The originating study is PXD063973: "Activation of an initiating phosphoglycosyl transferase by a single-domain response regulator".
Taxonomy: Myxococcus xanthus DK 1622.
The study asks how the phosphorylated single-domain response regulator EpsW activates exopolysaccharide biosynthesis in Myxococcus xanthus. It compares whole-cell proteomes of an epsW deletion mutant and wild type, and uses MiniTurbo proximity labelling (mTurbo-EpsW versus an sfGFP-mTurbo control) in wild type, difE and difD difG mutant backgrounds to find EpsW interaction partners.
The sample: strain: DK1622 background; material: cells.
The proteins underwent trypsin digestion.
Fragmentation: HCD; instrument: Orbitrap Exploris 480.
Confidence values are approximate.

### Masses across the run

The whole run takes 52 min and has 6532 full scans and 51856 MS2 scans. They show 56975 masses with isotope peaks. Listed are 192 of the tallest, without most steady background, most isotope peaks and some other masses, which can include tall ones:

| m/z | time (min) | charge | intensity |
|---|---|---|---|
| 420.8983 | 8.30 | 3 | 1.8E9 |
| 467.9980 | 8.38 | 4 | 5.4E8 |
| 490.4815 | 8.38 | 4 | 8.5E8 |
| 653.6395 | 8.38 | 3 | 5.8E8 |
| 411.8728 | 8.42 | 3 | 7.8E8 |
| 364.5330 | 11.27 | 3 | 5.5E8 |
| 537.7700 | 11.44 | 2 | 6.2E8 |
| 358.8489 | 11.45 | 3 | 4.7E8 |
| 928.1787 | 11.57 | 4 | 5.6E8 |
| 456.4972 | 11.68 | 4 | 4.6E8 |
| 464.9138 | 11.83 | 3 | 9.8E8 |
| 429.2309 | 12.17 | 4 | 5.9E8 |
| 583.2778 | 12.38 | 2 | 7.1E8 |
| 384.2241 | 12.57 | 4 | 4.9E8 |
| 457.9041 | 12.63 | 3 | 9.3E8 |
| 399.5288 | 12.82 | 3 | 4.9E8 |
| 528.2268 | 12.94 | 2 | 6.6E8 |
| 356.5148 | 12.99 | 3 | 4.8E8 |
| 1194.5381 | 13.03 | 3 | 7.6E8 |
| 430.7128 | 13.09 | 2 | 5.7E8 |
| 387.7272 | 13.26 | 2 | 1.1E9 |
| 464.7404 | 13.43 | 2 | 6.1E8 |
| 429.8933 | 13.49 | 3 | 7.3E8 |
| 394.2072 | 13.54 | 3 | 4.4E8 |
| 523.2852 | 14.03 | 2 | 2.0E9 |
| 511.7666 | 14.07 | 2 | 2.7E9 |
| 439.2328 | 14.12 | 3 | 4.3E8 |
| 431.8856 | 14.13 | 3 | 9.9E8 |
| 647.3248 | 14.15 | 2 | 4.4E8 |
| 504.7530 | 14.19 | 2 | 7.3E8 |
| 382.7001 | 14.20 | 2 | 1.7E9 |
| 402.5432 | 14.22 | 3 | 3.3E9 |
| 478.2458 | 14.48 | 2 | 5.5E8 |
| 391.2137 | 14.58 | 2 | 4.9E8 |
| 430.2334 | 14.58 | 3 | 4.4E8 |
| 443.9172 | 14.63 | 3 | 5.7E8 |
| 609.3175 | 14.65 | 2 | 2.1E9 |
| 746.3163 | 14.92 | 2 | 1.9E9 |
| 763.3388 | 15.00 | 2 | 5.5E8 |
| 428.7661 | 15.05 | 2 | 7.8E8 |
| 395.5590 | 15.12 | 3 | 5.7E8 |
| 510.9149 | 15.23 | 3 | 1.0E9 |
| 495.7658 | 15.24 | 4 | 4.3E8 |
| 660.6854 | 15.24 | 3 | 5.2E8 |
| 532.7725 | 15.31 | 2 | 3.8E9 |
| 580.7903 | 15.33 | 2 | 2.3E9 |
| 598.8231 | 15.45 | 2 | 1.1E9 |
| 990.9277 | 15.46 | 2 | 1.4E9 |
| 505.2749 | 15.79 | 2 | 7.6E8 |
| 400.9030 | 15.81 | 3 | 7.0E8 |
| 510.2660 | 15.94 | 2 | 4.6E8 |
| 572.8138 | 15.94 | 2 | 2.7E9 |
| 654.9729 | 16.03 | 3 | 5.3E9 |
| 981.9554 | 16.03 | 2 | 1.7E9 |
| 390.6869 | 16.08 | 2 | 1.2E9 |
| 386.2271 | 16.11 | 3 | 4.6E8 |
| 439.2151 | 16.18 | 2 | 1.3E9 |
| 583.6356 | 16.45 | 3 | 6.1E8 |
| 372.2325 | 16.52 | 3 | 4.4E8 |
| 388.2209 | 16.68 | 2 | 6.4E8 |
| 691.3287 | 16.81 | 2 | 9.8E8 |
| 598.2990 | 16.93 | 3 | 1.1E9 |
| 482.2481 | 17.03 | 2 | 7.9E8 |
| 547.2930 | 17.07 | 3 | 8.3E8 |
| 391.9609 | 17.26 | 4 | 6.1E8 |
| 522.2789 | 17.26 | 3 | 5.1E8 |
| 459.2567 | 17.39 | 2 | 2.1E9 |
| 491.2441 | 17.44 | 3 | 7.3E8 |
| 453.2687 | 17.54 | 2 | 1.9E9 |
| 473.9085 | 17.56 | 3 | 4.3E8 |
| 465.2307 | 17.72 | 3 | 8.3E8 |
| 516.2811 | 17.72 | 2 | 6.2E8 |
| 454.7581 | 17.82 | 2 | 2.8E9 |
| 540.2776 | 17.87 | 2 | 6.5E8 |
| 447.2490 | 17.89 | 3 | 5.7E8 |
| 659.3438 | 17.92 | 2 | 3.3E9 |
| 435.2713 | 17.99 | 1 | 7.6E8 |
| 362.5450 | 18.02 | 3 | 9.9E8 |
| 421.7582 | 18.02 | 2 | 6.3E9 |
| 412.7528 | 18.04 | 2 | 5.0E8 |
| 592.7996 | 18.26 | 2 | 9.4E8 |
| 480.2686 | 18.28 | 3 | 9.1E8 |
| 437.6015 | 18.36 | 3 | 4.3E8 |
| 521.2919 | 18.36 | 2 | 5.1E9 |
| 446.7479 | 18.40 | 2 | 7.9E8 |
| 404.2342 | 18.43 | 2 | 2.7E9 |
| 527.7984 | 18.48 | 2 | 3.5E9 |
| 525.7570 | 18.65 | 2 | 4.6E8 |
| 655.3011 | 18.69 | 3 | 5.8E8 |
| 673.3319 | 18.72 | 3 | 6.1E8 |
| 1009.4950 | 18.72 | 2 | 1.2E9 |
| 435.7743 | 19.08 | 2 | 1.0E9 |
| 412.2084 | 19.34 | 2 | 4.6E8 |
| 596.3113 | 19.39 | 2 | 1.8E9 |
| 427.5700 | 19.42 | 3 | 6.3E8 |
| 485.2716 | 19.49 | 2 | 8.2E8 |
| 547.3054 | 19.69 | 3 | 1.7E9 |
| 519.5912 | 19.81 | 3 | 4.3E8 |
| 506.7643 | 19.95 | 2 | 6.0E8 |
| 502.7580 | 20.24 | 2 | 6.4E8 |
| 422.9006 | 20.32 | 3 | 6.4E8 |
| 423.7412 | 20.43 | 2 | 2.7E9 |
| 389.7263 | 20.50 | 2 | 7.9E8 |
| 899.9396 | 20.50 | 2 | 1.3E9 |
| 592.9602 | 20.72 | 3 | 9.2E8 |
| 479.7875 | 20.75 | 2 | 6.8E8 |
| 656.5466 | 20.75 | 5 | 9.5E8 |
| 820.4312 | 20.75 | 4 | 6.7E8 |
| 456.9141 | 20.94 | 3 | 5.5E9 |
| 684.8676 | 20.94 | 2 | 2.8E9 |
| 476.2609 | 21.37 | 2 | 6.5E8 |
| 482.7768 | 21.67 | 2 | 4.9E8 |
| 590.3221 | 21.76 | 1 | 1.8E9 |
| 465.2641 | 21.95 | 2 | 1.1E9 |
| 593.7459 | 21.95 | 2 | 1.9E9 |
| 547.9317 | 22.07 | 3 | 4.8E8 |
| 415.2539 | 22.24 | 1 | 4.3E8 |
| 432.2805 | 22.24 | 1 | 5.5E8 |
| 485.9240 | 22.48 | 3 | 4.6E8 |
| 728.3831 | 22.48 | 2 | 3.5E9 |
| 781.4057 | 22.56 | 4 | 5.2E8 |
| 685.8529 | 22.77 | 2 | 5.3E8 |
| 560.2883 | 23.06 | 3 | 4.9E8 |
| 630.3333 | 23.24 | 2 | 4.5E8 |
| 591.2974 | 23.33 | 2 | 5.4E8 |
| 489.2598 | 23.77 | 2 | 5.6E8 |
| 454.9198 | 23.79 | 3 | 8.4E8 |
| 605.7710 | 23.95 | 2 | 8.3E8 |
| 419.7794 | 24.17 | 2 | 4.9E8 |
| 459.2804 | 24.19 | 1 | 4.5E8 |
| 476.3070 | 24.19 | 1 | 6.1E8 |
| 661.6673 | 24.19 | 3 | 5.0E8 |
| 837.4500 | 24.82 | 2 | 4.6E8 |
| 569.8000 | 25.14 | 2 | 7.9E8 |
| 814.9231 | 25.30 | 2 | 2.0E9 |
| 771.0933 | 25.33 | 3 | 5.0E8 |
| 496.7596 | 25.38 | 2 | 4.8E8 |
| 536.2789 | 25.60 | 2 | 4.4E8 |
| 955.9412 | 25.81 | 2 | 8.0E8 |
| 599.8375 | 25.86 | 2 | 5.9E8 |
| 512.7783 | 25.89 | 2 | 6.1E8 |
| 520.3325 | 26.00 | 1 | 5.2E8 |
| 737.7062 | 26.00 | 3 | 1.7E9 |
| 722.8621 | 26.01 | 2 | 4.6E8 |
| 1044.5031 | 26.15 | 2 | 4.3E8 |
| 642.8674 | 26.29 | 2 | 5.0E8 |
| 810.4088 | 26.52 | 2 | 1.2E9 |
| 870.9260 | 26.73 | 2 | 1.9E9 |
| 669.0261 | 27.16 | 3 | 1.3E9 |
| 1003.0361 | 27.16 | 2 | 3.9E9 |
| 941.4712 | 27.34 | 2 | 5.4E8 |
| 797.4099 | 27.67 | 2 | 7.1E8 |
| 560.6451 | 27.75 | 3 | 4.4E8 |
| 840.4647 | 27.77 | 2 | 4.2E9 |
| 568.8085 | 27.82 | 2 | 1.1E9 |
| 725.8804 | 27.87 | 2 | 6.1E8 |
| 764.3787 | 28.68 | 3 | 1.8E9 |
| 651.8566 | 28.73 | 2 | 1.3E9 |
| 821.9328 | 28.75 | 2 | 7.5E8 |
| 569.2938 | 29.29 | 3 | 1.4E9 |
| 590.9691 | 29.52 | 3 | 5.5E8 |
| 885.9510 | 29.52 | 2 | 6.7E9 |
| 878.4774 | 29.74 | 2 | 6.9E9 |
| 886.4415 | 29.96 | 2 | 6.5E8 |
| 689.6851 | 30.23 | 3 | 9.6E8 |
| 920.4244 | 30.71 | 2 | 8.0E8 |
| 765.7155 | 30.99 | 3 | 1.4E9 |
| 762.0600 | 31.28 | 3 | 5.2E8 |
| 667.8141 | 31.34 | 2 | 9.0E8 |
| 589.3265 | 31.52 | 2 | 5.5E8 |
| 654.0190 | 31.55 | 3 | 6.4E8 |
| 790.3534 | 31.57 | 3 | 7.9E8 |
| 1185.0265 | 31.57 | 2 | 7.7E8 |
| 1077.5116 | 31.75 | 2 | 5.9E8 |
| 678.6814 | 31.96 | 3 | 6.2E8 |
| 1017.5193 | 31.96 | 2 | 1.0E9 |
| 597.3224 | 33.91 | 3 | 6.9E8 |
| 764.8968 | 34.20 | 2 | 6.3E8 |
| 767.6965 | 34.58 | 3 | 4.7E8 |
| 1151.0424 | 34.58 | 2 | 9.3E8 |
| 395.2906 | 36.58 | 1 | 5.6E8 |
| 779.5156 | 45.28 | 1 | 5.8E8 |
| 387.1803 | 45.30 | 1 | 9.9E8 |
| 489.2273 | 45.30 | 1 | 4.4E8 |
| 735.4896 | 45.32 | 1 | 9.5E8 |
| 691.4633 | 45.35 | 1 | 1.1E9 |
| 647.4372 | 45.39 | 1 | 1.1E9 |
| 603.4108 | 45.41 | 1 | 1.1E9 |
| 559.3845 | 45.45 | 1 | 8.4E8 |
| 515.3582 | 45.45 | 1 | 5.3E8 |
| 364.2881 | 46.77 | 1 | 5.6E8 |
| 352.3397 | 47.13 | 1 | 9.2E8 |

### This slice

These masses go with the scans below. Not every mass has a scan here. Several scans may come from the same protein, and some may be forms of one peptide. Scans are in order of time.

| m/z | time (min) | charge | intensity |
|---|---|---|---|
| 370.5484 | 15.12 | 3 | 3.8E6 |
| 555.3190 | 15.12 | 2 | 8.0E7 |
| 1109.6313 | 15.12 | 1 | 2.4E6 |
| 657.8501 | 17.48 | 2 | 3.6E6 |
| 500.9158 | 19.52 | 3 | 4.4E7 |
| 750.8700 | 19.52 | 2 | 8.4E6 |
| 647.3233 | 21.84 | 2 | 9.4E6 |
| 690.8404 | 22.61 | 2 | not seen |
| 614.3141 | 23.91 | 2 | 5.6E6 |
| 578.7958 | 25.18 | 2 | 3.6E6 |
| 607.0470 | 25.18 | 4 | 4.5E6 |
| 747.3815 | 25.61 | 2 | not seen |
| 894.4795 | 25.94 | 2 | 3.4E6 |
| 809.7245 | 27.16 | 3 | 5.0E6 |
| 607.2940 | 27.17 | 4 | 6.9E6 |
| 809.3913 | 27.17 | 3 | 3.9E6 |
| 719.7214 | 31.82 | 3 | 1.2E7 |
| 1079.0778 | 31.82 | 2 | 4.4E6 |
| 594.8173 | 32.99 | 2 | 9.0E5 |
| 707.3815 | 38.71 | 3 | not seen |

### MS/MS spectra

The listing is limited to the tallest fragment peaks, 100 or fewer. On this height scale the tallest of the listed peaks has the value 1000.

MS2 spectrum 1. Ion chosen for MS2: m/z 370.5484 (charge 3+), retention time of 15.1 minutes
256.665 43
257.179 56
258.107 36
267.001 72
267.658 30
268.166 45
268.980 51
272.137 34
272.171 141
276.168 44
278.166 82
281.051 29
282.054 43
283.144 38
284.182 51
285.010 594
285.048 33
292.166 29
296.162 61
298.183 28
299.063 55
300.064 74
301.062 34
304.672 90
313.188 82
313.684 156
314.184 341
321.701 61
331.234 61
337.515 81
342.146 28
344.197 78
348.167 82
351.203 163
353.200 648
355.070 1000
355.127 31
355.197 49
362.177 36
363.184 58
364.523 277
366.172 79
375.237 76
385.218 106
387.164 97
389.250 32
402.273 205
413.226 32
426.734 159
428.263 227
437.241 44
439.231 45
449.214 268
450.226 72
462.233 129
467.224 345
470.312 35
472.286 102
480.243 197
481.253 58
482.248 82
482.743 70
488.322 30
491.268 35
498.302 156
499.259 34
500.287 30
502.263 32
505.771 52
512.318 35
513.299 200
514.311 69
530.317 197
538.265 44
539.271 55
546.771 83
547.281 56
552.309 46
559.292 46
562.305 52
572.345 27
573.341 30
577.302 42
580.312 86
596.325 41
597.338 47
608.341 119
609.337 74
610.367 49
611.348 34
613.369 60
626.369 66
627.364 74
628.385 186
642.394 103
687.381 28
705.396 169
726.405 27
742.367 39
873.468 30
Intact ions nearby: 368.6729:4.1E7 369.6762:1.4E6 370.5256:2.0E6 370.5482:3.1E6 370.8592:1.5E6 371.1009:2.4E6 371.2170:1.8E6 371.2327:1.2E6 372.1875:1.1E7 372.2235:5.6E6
Assigned peaks: 331.23 is y3, 348.17 is b3-H2O, 366.17 is b3, 402.27 is y4, 439.23 is a4, 449.21 is b4-H2O, 467.22 is b4, 513.30 is y5-NH3, 562.31 is b5-H2O, 580.31 is b5
Peptide: HVETLQAIAK, probability 0.90
Source protein: NADP oxidoreductase, coenzyme F420-dependent (MXAN_2154, Q1DAE6)
Probable second peptide in the scan: QEFPKEFGK (3+), giving 258.11 is b2, 351.20 is y3, 480.24 is y4, 608.34 is y5, 705.40 is y6

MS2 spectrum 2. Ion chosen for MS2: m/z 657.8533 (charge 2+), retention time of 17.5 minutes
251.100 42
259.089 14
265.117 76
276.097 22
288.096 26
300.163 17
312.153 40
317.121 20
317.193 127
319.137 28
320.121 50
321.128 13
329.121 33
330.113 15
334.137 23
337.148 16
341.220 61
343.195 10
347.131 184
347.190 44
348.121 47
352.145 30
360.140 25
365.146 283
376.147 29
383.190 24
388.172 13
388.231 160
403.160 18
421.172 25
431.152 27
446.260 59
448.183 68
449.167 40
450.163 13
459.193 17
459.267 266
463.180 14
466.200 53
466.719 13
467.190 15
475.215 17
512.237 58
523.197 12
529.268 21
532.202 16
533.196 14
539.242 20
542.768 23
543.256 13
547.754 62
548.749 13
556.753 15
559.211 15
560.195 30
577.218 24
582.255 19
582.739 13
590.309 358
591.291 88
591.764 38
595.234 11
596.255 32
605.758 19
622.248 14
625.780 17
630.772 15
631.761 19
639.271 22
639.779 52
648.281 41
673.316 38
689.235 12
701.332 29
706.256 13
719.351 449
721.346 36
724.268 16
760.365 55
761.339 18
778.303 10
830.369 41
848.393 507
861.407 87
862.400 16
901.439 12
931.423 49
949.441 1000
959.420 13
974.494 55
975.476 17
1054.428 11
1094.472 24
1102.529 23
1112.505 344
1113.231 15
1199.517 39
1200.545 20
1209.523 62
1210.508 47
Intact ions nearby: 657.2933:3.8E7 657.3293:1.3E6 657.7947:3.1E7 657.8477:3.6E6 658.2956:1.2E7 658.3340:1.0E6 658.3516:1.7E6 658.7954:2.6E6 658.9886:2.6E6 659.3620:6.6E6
Assigned peaks: 341.22 is b3, 512.24 is y5-NH3, 529.27 is y5, 542.77 is y11-H2O^2+, 543.26 is y11-NH3^2+, 673.32 is y7, 760.37 is y8, 861.41 is y9, 974.49 is y10, 1102.53 is y11
Peptide: LVQLTSGSPADAR, probability 0.40; or something else, probability 0.60
Source protein: NADP oxidoreductase, coenzyme F420-dependent (MXAN_2154, Q1DAE6), if the peptide is right

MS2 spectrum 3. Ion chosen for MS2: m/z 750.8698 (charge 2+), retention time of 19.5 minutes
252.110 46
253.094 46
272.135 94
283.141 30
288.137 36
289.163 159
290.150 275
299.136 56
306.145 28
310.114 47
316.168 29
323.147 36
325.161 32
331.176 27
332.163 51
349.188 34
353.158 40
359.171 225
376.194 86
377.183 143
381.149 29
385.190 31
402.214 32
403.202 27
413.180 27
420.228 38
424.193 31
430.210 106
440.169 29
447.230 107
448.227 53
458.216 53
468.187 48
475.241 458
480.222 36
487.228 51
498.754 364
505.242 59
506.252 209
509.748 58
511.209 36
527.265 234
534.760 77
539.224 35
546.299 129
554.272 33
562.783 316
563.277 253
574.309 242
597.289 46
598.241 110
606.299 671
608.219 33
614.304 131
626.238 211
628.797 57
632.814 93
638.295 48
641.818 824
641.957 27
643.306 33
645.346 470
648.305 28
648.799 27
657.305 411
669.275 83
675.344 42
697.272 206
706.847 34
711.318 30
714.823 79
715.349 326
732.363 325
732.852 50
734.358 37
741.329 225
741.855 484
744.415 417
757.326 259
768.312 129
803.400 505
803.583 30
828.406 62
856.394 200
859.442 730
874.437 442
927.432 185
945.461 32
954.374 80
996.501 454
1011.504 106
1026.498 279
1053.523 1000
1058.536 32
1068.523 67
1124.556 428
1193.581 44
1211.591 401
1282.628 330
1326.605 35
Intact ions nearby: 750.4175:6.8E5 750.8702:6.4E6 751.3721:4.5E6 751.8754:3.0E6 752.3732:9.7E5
Assigned peaks: 253.09 is int. HD, 288.14 is int. FAS-H2O, 289.16 is y2, 290.15 is b3, 306.15 is int. FAS, 310.11 is int. GHD, 349.19 is a4, 353.16 is int. SAGH, 359.17 is b4-H2O, 377.18 is b4, 381.15 is int. AGHD, 430.21 is b5-H2O, 458.22 is y3-NH3, 475.24 is y3, 487.23 is b6-H2O, 498.75 is y8^2+, 505.24 is b6, 527.27 is y9^2+, 554.27 is y10-NH3^2+, 562.78 is y10^2+, 574.31 is y4, 597.29 is y11-H2O^2+, 606.30 is y11^2+, 632.81 is y12-H2O^2+, 641.82 is y12^2+, 645.35 is y5, 715.35 is y13^2+, 744.42 is y6, 757.33 is b8, 856.39 is b9, 859.44 is y7, 927.43 is b10, 996.50 is y8, 1026.50 is b11, 1053.52 is y9, 1124.56 is y10, 1193.58 is y11-H2O, 1211.59 is y11, 1282.63 is y12
Peptide: AFASAGHDVAVWNR, probability 0.99
Source protein: NADP oxidoreductase, coenzyme F420-dependent (MXAN_2154, Q1DAE6)

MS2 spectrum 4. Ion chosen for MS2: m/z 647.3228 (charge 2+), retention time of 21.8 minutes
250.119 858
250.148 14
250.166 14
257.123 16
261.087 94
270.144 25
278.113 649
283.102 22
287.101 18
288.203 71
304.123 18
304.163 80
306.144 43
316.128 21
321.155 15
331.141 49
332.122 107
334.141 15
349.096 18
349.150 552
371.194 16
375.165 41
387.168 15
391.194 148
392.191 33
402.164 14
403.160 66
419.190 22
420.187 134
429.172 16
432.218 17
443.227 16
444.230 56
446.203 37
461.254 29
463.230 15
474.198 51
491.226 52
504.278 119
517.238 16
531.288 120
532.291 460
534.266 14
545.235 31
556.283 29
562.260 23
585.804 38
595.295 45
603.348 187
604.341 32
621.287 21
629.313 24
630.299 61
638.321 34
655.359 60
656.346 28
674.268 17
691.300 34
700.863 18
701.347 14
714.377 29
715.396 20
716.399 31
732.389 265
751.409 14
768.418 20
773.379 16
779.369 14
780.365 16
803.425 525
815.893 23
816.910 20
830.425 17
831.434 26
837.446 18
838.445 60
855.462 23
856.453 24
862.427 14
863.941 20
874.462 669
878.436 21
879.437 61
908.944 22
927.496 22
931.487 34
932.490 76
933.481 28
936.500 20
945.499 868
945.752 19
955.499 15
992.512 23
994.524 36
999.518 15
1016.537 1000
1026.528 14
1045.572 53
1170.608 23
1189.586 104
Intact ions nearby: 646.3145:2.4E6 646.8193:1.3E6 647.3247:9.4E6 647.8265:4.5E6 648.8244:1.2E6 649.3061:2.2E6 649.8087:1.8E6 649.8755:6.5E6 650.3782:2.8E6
Assigned peaks: 250.12 is a2, 261.09 is b2-NH3, 278.11 is b2, 304.16 is y2, 306.14 is int. YAA, 321.16 is a3, 331.14 is b3-H2O, 332.12 is b3-NH3, 349.15 is b3, 371.19 is int. AAEV, 391.19 is y3, 392.19 is a4, 403.16 is b4-NH3, 420.19 is b4, 463.23 is a5, 474.20 is b5-NH3, 491.23 is b5, 504.28 is y4, 534.27 is a6, 545.24 is b6-NH3, 562.26 is b6, 603.35 is y5, 638.32 is precursor-H2O^2+, 691.30 is b7, 714.38 is y6-H2O, 732.39 is y6, 803.43 is y7, 856.45 is y8-H2O, 874.46 is y8, 927.50 is y9-H2O, 945.50 is y9, 999.52 is y10-NH3, 1016.54 is y10
Peptide: NYAAAAEVLSER, probability 0.99
Source protein: NADP oxidoreductase, coenzyme F420-dependent (MXAN_2154, Q1DAE6)

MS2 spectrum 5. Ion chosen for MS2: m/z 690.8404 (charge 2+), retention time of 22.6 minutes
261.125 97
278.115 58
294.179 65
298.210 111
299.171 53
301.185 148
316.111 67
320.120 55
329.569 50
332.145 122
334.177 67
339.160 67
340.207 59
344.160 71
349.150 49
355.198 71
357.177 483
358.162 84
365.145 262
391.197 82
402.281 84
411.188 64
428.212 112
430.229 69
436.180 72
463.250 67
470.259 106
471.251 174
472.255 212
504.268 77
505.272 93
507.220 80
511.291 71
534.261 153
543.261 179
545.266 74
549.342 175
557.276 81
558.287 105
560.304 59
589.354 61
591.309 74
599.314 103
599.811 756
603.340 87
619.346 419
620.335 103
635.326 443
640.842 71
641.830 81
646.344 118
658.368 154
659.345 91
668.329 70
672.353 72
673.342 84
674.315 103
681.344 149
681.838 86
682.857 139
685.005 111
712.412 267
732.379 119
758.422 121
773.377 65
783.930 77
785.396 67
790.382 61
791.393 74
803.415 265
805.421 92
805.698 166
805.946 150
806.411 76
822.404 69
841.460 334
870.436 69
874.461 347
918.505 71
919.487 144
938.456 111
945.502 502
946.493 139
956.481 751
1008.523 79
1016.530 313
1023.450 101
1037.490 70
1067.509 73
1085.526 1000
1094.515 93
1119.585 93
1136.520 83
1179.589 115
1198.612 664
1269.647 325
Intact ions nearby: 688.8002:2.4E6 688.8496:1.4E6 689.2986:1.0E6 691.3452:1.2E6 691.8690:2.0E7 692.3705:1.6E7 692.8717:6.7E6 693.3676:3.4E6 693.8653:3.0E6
Relative to scan 4, this peptide measures about 87.04 Da heavier. The peaks in common include that scan's y3, y4, y5, y6, y7, y8, y9 and y10. Shifted by that mass: scan 4's b2 to 365.15 (b3 here), b3 to 436.18 (b4 here), b4 to 507.22 (b5 here).
Assigned peaks: 365.15 is b3, 391.20 is y3, 436.18 is b4, 504.27 is y4, 507.22 is b5, 603.34 is y5, 681.84 is precursor-H2O^2+, 732.38 is y6, 785.40 is y7-H2O, 803.42 is y7, 874.46 is y8, 945.50 is y9, 1016.53 is y10, 1179.59 is y11
Peptide: SNYAAAAEVLSER, probability 0.99
Source protein: NADP oxidoreductase, coenzyme F420-dependent (MXAN_2154, Q1DAE6)

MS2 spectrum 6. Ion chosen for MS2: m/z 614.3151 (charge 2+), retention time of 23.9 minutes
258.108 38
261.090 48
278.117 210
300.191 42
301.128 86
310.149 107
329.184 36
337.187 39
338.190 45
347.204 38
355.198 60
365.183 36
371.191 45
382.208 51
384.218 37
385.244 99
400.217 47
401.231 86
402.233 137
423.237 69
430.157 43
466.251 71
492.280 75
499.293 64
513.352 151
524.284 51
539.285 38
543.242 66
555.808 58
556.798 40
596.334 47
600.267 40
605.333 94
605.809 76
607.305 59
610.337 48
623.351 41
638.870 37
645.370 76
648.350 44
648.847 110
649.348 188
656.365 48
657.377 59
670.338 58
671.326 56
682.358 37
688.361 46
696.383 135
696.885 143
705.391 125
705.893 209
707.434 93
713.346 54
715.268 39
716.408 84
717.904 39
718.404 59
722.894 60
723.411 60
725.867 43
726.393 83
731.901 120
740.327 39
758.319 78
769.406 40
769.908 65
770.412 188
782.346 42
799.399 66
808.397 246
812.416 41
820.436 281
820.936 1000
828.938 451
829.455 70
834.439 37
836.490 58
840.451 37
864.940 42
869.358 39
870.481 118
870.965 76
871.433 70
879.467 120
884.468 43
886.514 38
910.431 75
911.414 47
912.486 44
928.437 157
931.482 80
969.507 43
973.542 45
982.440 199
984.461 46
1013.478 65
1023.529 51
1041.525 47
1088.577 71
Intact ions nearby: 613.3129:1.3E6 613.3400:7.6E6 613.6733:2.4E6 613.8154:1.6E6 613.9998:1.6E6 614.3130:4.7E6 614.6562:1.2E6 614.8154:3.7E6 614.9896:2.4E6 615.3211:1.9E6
Assigned peaks: 300.19 is y3, 329.18 is b4, 499.29 is b6, 539.29 is y5-H2O, 605.81 is precursor-NH3^2+, 671.33 is b8, 799.40 is b9, 910.43 is b10-H2O, 911.41 is b10-NH3, 928.44 is b10, 1023.53 is b11-H2O, 1041.53 is b11
Peptide: AVSAGLGDQELPA, probability 0.80; or something else, probability 0.20
Source protein: NADP oxidoreductase, coenzyme F420-dependent (MXAN_2154, Q1DAE6), if the peptide is right

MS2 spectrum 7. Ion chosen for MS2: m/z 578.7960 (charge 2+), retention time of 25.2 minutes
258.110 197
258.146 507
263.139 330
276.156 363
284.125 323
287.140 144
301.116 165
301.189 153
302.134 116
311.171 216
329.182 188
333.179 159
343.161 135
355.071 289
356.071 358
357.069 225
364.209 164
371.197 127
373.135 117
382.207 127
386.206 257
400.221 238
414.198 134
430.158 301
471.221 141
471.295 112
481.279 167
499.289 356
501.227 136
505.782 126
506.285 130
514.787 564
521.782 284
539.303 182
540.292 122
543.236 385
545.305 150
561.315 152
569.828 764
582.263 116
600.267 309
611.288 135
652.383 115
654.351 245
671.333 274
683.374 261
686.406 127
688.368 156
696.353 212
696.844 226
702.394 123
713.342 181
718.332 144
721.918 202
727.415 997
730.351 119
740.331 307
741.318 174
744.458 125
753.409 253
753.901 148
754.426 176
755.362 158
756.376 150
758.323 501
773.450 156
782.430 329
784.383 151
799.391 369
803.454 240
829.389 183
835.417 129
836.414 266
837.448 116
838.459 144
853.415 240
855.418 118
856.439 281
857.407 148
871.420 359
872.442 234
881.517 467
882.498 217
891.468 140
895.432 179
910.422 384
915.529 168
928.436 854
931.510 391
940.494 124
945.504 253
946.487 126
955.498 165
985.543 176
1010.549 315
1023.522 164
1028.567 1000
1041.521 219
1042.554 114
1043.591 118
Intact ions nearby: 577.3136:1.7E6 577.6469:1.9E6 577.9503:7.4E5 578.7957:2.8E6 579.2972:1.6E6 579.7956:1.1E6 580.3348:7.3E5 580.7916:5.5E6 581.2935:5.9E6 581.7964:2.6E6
Assigned peaks: 258.15 is b3, 301.19 is a4, 311.17 is b4-H2O, 329.18 is b4, 386.21 is b5, 471.30 is a6, 481.28 is b6-H2O, 499.29 is b6, 671.33 is b8, 799.39 is b9, 910.42 is b10-H2O, 928.44 is b10, 1023.52 is b11-H2O, 1041.52 is b11
Peptide: AVSAGLGDQELP, probability 0.99
Source protein: NADP oxidoreductase, coenzyme F420-dependent (MXAN_2154, Q1DAE6)

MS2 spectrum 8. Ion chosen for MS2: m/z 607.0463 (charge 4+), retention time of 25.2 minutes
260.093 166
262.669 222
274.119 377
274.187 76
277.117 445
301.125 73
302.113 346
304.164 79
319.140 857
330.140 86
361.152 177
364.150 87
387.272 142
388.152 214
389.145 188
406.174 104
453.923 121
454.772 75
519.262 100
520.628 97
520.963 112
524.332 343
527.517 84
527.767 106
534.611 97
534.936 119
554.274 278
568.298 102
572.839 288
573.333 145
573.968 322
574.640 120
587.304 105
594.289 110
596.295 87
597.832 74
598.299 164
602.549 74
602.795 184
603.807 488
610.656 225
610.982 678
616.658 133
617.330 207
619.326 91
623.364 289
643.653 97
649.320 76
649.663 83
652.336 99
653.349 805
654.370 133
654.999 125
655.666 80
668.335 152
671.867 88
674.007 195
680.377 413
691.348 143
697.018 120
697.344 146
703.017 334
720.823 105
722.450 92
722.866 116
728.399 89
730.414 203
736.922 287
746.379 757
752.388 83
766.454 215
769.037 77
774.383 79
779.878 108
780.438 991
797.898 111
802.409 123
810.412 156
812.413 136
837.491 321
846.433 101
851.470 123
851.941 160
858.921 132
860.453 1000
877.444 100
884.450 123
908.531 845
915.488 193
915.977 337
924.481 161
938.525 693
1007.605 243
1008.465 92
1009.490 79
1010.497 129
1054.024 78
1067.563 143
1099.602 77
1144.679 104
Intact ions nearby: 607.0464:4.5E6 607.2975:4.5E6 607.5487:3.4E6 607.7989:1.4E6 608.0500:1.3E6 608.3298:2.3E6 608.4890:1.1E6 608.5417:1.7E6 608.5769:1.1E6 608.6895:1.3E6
Assigned peaks: 262.67 is y4^2+, 274.19 is y2, 302.11 is b3-NH3, 319.14 is b3, 361.15 is int. C(cam)SL, 387.27 is y3, 389.15 is b4-NH3, 406.17 is b4, 453.92 is y12^3+, 454.77 is y8^2+, 520.63 is y14^3+, 520.96 is y14^3+ 13C, 524.33 is y4, 527.52 is y19^4+, 527.77 is y19^4+ 13C, 572.84 is y10^2+, 573.97 is y15^3+, 602.55 is precursor-H2O^4+, 602.80 is precursor-NH3^4+, 616.66 is y16^3+, 623.36 is y11^2+, 655.00 is y17^3+, 671.87 is y12-NH3^2+, 674.01 is y18^3+, 680.38 is y12^2+, 703.02 is y19^3+, 728.40 is y13-NH3^2+, 736.92 is y13^2+, 766.45 is y6, 780.44 is y14^2+, 837.49 is y7, 851.94 is y15-NH3^2+, 860.45 is y15^2+, 908.53 is y8, 915.49 is y16-H2O^2+, 915.98 is y16-NH3^2+, 924.48 is y16^2+, 1007.61 is y9, 1010.50 is y18^2+, 1054.02 is y19^2+
Peptide: NGFSGDQC(cam)SLNTHVAAIEHIVR, probability 0.99
Source protein: NADP oxidoreductase, coenzyme F420-dependent (MXAN_2154, Q1DAE6)
Probable second peptide in the scan: FESEVYILSK (2+), giving 277.12 is b2, 364.15 is b3, 722.45 is y6, 938.53 is y8, 1067.56 is y9

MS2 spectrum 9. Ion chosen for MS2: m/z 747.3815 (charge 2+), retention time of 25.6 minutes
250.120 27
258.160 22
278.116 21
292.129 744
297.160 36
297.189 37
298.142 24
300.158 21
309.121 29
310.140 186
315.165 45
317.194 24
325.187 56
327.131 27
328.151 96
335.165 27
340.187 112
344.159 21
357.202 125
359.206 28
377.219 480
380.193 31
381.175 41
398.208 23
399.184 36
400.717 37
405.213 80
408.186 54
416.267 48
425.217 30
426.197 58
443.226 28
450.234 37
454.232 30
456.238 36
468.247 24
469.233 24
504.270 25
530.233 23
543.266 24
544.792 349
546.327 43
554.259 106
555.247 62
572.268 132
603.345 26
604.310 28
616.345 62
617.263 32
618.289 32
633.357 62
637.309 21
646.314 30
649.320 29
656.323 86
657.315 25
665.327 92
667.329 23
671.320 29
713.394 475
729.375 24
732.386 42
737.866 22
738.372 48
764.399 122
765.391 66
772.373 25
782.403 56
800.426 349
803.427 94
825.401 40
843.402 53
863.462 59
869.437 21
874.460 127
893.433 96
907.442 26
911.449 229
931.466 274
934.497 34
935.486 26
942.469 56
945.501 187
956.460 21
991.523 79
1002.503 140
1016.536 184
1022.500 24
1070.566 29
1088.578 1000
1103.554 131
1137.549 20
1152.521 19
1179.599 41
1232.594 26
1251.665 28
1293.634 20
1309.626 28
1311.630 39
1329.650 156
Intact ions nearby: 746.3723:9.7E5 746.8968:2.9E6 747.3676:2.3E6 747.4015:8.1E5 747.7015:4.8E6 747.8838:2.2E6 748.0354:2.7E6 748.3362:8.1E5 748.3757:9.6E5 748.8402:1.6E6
Against scan 5, this peptide measures about 113.08 Da heavier. Recurring here: that scan's y4, y5, y6, y7, y8, y9, y10 and y11.
Assigned peaks: 297.16 is b3-H2O, 298.14 is b3-NH3, 315.17 is b3, 504.27 is y4, 603.35 is y5, 732.39 is y6, 738.37 is precursor-H2O^2+, 803.43 is y7, 874.46 is y8, 945.50 is y9, 1016.54 is y10, 1179.60 is y11, 1293.63 is y12
Peptide: LSNYAAAAEVLSER, probability 0.90
Source protein: NADP oxidoreductase, coenzyme F420-dependent (MXAN_2154, Q1DAE6)

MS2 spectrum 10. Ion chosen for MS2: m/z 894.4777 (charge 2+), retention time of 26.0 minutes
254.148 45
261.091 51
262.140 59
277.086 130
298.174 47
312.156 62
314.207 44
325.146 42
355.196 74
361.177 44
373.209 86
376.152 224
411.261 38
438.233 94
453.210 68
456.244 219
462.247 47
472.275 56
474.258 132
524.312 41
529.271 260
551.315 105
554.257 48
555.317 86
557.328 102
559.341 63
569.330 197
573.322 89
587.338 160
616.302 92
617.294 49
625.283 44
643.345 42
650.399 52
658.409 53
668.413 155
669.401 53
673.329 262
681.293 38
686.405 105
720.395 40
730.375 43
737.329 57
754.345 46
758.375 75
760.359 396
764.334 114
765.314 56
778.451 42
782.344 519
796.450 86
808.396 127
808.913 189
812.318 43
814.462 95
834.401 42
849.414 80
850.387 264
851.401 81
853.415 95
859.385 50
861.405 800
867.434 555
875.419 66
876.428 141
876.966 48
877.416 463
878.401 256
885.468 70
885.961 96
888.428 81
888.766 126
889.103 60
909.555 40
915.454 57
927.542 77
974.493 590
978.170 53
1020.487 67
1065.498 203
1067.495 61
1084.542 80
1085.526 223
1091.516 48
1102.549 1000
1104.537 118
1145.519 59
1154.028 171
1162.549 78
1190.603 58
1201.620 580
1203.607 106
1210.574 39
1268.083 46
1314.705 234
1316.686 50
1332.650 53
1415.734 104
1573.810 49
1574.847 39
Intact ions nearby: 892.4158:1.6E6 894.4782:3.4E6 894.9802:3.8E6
Assigned peaks: 254.15 is b3-H2O, 314.21 is int. TLV, 355.20 is b4-H2O, 361.18 is y3, 373.21 is b4, 456.24 is b5-H2O, 474.26 is b5, 529.27 is y5, 559.34 is a6, 569.33 is b6-H2O, 587.34 is b6, 616.30 is y6, 658.41 is a7, 673.33 is y7, 686.41 is b7, 760.36 is y8, 796.45 is b8-H2O, 814.46 is b8, 861.41 is y9, 885.47 is precursor-H2O^2+, 885.96 is precursor-NH3^2+, 909.56 is b9-H2O, 927.54 is b9, 974.49 is y10, 1084.54 is y11-H2O, 1085.53 is y11-NH3, 1102.55 is y11, 1201.62 is y12, 1314.71 is y13, 1415.73 is y14, 1573.81 is y16
Peptide: LTGTTLVQLTSGSPADAR, probability 0.99
Source protein: NADP oxidoreductase, coenzyme F420-dependent (MXAN_2154, Q1DAE6)

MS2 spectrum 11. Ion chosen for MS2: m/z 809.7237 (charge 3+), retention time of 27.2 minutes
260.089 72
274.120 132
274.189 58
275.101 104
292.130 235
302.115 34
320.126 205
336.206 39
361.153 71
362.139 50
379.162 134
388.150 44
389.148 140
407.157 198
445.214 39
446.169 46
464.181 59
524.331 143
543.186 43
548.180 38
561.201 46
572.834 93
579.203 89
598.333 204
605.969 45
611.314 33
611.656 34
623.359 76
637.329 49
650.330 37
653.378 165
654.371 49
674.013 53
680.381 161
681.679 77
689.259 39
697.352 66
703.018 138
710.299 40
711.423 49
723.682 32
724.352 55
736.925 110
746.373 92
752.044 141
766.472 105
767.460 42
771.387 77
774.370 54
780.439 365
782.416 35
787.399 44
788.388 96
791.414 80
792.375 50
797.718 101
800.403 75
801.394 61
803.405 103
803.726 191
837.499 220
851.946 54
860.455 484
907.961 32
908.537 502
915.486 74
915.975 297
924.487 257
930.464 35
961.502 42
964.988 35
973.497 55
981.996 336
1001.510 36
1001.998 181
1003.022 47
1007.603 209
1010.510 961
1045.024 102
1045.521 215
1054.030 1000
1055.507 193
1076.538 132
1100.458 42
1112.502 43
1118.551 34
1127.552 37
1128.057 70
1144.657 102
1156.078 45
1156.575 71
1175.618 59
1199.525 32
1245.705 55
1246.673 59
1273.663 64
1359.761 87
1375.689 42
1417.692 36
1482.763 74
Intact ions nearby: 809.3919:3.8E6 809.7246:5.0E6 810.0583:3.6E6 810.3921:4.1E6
Assigned peaks: 260.09 is int. SGD, 274.19 is y2, 292.13 is a3, 302.12 is b3-H2O, 320.13 is b3, 361.15 is int. C(cam)SL, 379.16 is a4, 388.15 is int. SGDQ, 389.15 is b4-H2O, 407.16 is b4, 446.17 is b5-H2O, 464.18 is b5, 524.33 is y4, 561.20 is b6-H2O, 572.83 is y10^2+, 579.20 is b6, 623.36 is y11^2+, 653.38 is y5, 680.38 is y12^2+, 689.26 is b7-H2O, 703.02 is y19^3+, 736.93 is y13^2+, 752.04 is y20^3+, 766.47 is y6, 780.44 is y14^2+, 803.73 is precursor-NH3^3+, 837.50 is y7, 851.95 is y15-NH3^2+, 860.46 is y15^2+, 908.54 is y8, 915.49 is y16-H2O^2+, 915.98 is y16-NH3^2+, 924.49 is y16^2+, 973.50 is y17-NH3^2+, 982.00 is y17^2+, 1001.51 is y18-H2O^2+, 1002.00 is y18-NH3^2+, 1007.60 is y9, 1010.51 is y18^2+, 1045.02 is y19-H2O^2+, 1045.52 is y19-NH3^2+, 1054.03 is y19^2+, 1118.55 is y20-H2O^2+, 1127.55 is y20^2+, 1128.06 is y20^2+ 13C, 1144.66 is y10, 1156.08 is y21^2+, 1156.58 is y21^2+ 13C, 1245.71 is y11, 1359.76 is y12
Peptide: N(deam)GFSGDQC(cam)SLNTHVAAIEHIVR as its M+1 isotope, probability 0.90
Source protein: NADP oxidoreductase, coenzyme F420-dependent (MXAN_2154, Q1DAE6)

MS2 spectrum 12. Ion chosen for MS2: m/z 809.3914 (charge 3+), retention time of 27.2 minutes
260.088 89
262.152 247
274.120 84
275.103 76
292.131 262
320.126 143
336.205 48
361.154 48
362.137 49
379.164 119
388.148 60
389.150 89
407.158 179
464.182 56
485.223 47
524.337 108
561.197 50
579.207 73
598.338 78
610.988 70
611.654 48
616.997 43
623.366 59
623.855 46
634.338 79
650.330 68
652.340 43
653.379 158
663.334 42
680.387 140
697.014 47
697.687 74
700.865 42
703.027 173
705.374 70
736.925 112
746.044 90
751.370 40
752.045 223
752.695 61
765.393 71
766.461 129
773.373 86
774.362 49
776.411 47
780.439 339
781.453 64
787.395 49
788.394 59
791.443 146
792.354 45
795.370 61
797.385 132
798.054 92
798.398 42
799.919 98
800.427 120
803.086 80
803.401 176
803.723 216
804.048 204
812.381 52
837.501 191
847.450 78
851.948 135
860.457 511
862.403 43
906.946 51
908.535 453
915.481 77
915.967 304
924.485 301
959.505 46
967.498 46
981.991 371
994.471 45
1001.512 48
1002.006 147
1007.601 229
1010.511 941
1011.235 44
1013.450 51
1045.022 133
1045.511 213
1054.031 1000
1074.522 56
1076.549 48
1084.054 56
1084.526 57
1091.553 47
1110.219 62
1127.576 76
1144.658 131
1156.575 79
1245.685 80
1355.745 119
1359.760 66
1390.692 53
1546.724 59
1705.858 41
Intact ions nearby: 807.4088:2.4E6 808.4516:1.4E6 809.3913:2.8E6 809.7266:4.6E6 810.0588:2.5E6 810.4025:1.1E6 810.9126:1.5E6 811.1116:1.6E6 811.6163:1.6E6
Relative to scan 8, the neutral mass is about 1.00 Da heavier. Shared peaks include scan 8's y11^2+, y12^2+, y13^2+, y14^2+, y15^2+, y16^2+, y18^2+ and y19^2+.
Assigned peaks: 260.09 is int. SGD, 292.13 is a3, 320.13 is b3, 361.15 is int. C(cam)SL, 379.16 is a4, 388.15 is int. SGDQ, 389.15 is b4-H2O, 407.16 is b4, 464.18 is b5, 524.34 is y4, 561.20 is b6-H2O, 579.21 is b6, 623.37 is y11^2+, 653.38 is y5, 680.39 is y12^2+, 736.93 is y13^2+, 752.05 is y20^3+, 766.46 is y6, 780.44 is y14^2+, 803.40 is precursor-H2O^3+, 803.72 is precursor-NH3^3+, 837.50 is y7, 851.95 is y15-NH3^2+, 860.46 is y15^2+, 908.54 is y8, 915.48 is y16-H2O^2+, 915.97 is y16-NH3^2+, 924.49 is y16^2+, 981.99 is y17^2+, 1001.51 is y18-H2O^2+, 1002.01 is y18-NH3^2+, 1007.60 is y9, 1010.51 is y18^2+, 1045.02 is y19-H2O^2+, 1045.51 is y19-NH3^2+, 1054.03 is y19^2+, 1127.58 is y20^2+, 1144.66 is y10, 1359.76 is y12
Peptide: N(deam)GFSGDQC(cam)SLNTHVAAIEHIVR, probability 0.95
Source protein: NADP oxidoreductase, coenzyme F420-dependent (MXAN_2154, Q1DAE6)

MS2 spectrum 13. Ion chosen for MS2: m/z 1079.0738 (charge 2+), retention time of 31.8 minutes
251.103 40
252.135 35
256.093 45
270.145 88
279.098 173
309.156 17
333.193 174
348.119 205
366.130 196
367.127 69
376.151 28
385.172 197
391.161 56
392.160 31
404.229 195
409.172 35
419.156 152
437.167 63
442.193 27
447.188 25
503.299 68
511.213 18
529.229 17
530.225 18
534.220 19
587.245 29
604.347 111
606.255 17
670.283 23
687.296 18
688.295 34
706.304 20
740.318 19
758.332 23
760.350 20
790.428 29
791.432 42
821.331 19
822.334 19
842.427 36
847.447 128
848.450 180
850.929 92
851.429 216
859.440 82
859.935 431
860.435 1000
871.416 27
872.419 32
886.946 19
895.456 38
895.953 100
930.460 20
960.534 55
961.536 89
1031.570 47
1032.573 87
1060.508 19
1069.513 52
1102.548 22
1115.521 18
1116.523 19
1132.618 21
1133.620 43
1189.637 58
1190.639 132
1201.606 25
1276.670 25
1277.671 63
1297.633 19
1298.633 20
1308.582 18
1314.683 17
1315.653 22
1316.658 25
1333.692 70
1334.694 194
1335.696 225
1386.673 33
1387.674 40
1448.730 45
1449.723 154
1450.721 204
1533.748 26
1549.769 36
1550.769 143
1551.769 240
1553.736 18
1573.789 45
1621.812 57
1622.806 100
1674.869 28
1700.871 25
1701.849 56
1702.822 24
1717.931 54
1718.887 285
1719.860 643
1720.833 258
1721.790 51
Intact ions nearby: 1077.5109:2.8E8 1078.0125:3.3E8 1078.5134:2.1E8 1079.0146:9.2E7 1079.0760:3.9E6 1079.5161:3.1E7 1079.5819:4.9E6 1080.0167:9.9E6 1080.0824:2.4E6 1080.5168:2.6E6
Compared with scan 10, the neutral mass is about 369.19 Da heavier. Recurring here: scan 10's y8, y11, y12, y13 and y16.
Assigned peaks: 760.35 is y8, 1102.55 is y11, 1201.61 is y12, 1314.68 is y13, 1573.79 is y16, 1674.87 is y17
Peptide: GVAAALTGTTLVQLTSGSPADAR, probability 0.70; or M(ox)VHRLAPTPEAARAIVDHR as its M+1 isotope, probability 0.05; or something else, probability 0.25
More than one peptide fits the precursor and some of the fragments.
Source protein: NADP oxidoreductase, coenzyme F420-dependent (MXAN_2154, Q1DAE6), if the peptide is right

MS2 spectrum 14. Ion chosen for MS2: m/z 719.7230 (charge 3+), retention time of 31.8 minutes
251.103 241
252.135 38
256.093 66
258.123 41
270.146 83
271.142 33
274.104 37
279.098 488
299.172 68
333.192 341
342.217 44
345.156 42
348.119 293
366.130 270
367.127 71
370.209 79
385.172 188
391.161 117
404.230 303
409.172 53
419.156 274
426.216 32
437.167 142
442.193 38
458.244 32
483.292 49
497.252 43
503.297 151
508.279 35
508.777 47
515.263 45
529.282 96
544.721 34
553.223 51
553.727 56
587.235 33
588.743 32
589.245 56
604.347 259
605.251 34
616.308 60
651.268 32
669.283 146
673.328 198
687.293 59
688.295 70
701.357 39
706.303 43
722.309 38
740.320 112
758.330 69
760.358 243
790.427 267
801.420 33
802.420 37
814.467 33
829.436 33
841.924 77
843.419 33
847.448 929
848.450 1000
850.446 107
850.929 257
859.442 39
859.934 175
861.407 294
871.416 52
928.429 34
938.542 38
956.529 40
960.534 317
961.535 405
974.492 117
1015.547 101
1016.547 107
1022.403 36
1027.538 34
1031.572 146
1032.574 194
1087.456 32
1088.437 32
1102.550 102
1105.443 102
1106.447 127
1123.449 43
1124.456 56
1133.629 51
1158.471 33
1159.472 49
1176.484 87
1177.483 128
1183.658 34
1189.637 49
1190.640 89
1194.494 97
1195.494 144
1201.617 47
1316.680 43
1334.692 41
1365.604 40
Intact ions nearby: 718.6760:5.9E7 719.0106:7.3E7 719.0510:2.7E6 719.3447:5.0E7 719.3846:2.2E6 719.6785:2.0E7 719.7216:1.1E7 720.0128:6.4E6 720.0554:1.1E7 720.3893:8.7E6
Relative to scan 10, the neutral mass is about 369.21 Da heavier. The peaks in common include scan 10's y6, y7, y8, y9, y10, y11 and y12. Moved by the same mass: that scan's b8 to 1183.66 (b13 here).
Assigned peaks: 299.17 is b4, 370.21 is b5, 483.29 is b6, 616.31 is y6, 673.33 is y7, 760.36 is y8, 861.41 is y9, 938.54 is b11-H2O, 974.49 is y10, 1102.55 is y11, 1183.66 is b13, 1201.62 is y12
Peptide: GVAAALTGTTLVQLTSGSPADAR, probability 0.90
Source protein: NADP oxidoreductase, coenzyme F420-dependent (MXAN_2154, Q1DAE6)
Probable second peptide in the scan: YDSAPATDGSGTALGWTVAWK (3+), giving 279.10 is b2, 333.19 is y2, 366.13 is b3, 404.23 is y3, 437.17 is b4, 503.30 is y4, 604.35 is y5, 706.30 is b7, 790.43 is y6, 847.45 is y7, 960.53 is y8, 1022.40 is b11, 1031.57 is y9, 1123.45 is b12, 1189.64 is y11, 1194.49 is b13

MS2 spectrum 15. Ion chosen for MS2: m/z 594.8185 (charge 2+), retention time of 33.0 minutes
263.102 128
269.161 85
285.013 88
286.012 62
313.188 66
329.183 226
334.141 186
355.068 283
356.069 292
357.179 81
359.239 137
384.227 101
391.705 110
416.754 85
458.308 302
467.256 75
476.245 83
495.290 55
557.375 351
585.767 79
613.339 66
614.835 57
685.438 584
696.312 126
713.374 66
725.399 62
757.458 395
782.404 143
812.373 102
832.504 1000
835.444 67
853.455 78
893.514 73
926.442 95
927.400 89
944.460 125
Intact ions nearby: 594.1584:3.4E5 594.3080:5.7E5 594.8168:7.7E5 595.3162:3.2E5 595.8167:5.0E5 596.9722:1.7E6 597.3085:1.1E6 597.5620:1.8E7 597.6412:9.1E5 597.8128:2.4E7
Assigned peaks: 313.19 is b4, 384.23 is b5, 467.26 is b6-H2O, 476.25 is y4, 713.37 is b8, 926.44 is b10-H2O, 944.46 is b10
Peptide: IGAAATLDC(cam)AIL, probability 0.80; or something else, probability 0.20
Source protein: NADP oxidoreductase, coenzyme F420-dependent (MXAN_2154, Q1DAE6), if the peptide is right

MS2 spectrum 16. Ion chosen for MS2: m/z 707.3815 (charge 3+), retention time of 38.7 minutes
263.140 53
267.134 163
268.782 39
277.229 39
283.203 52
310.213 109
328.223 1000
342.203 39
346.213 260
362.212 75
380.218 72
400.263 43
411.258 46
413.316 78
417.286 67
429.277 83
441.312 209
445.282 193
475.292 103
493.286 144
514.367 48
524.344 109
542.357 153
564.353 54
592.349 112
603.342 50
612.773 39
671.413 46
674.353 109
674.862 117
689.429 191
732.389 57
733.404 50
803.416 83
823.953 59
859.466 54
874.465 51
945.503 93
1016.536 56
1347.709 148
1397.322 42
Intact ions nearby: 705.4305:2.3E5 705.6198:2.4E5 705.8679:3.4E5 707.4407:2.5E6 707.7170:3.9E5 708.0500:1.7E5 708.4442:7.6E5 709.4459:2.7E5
Compared with scan 9, this peptide measures about 626.37 Da heavier. Shared peaks include scan 9's y5, y6, y7, y8, y9 and y10.
Assigned peaks: 342.20 is b3, 603.34 is y5, 732.39 is y6, 803.42 is y7, 874.47 is y8, 945.50 is y9, 1016.54 is y10
Peptide: ELVVVSLSNYAAAAEVLSER, probability 0.90
Source protein: NADP oxidoreductase, coenzyme F420-dependent (MXAN_2154, Q1DAE6)

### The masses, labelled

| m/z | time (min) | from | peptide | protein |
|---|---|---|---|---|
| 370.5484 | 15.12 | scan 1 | HVETLQAIAK | NADP oxidoreductase, coenzyme F420-dependent (Q1DAE6) |
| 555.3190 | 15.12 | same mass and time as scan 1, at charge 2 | HVETLQAIAK | NADP oxidoreductase, coenzyme F420-dependent (Q1DAE6) |
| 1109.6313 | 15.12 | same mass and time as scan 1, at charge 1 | HVETLQAIAK | NADP oxidoreductase, coenzyme F420-dependent (Q1DAE6) |
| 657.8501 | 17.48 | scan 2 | LVQLTSGSPADAR (only a guess) | NADP oxidoreductase, coenzyme F420-dependent (Q1DAE6), if the peptide is right |
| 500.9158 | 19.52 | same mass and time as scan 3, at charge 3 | AFASAGHDVAVWNR | NADP oxidoreductase, coenzyme F420-dependent (Q1DAE6) |
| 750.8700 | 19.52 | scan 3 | AFASAGHDVAVWNR | NADP oxidoreductase, coenzyme F420-dependent (Q1DAE6) |
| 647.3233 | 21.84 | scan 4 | NYAAAAEVLSER | NADP oxidoreductase, coenzyme F420-dependent (Q1DAE6) |
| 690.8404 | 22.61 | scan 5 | SNYAAAAEVLSER | NADP oxidoreductase, coenzyme F420-dependent (Q1DAE6) |
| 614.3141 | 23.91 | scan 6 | AVSAGLGDQELPA (uncertain) | NADP oxidoreductase, coenzyme F420-dependent (Q1DAE6), if the peptide is right |
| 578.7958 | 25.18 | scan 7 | AVSAGLGDQELP | NADP oxidoreductase, coenzyme F420-dependent (Q1DAE6) |
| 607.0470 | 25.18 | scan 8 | NGFSGDQC(cam)SLNTHVAAIEHIVR | NADP oxidoreductase, coenzyme F420-dependent (Q1DAE6) |
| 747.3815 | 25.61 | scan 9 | LSNYAAAAEVLSER | NADP oxidoreductase, coenzyme F420-dependent (Q1DAE6) |
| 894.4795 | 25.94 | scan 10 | LTGTTLVQLTSGSPADAR | NADP oxidoreductase, coenzyme F420-dependent (Q1DAE6) |
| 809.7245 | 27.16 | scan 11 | N(deam)GFSGDQC(cam)SLNTHVAAIEHIVR as its M+1 isotope | NADP oxidoreductase, coenzyme F420-dependent (Q1DAE6) |
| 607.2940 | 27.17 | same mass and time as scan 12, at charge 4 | N(deam)GFSGDQC(cam)SLNTHVAAIEHIVR | NADP oxidoreductase, coenzyme F420-dependent (Q1DAE6) |
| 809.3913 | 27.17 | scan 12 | N(deam)GFSGDQC(cam)SLNTHVAAIEHIVR | NADP oxidoreductase, coenzyme F420-dependent (Q1DAE6) |
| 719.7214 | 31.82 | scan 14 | GVAAALTGTTLVQLTSGSPADAR | NADP oxidoreductase, coenzyme F420-dependent (Q1DAE6) |
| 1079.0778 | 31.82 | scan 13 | GVAAALTGTTLVQLTSGSPADAR (uncertain) | NADP oxidoreductase, coenzyme F420-dependent (Q1DAE6), if the peptide is right |
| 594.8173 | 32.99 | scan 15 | IGAAATLDC(cam)AIL (uncertain) | NADP oxidoreductase, coenzyme F420-dependent (Q1DAE6), if the peptide is right |
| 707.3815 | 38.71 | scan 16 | ELVVVSLSNYAAAAEVLSER | NADP oxidoreductase, coenzyme F420-dependent (Q1DAE6) |

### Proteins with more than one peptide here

- Scans 1, 3, 4, 5, 7, 8, 9, 10, 11, 12, 14 and 16: 10 peptides of NADP oxidoreductase, coenzyme F420-dependent (MXAN_2154, Q1DAE6). These scans cover residues 26-39, 65-107, 151-160, 232-253 and 275-286 of its 295 residues. Scans 2, 6, 13 and 15 may belong here too.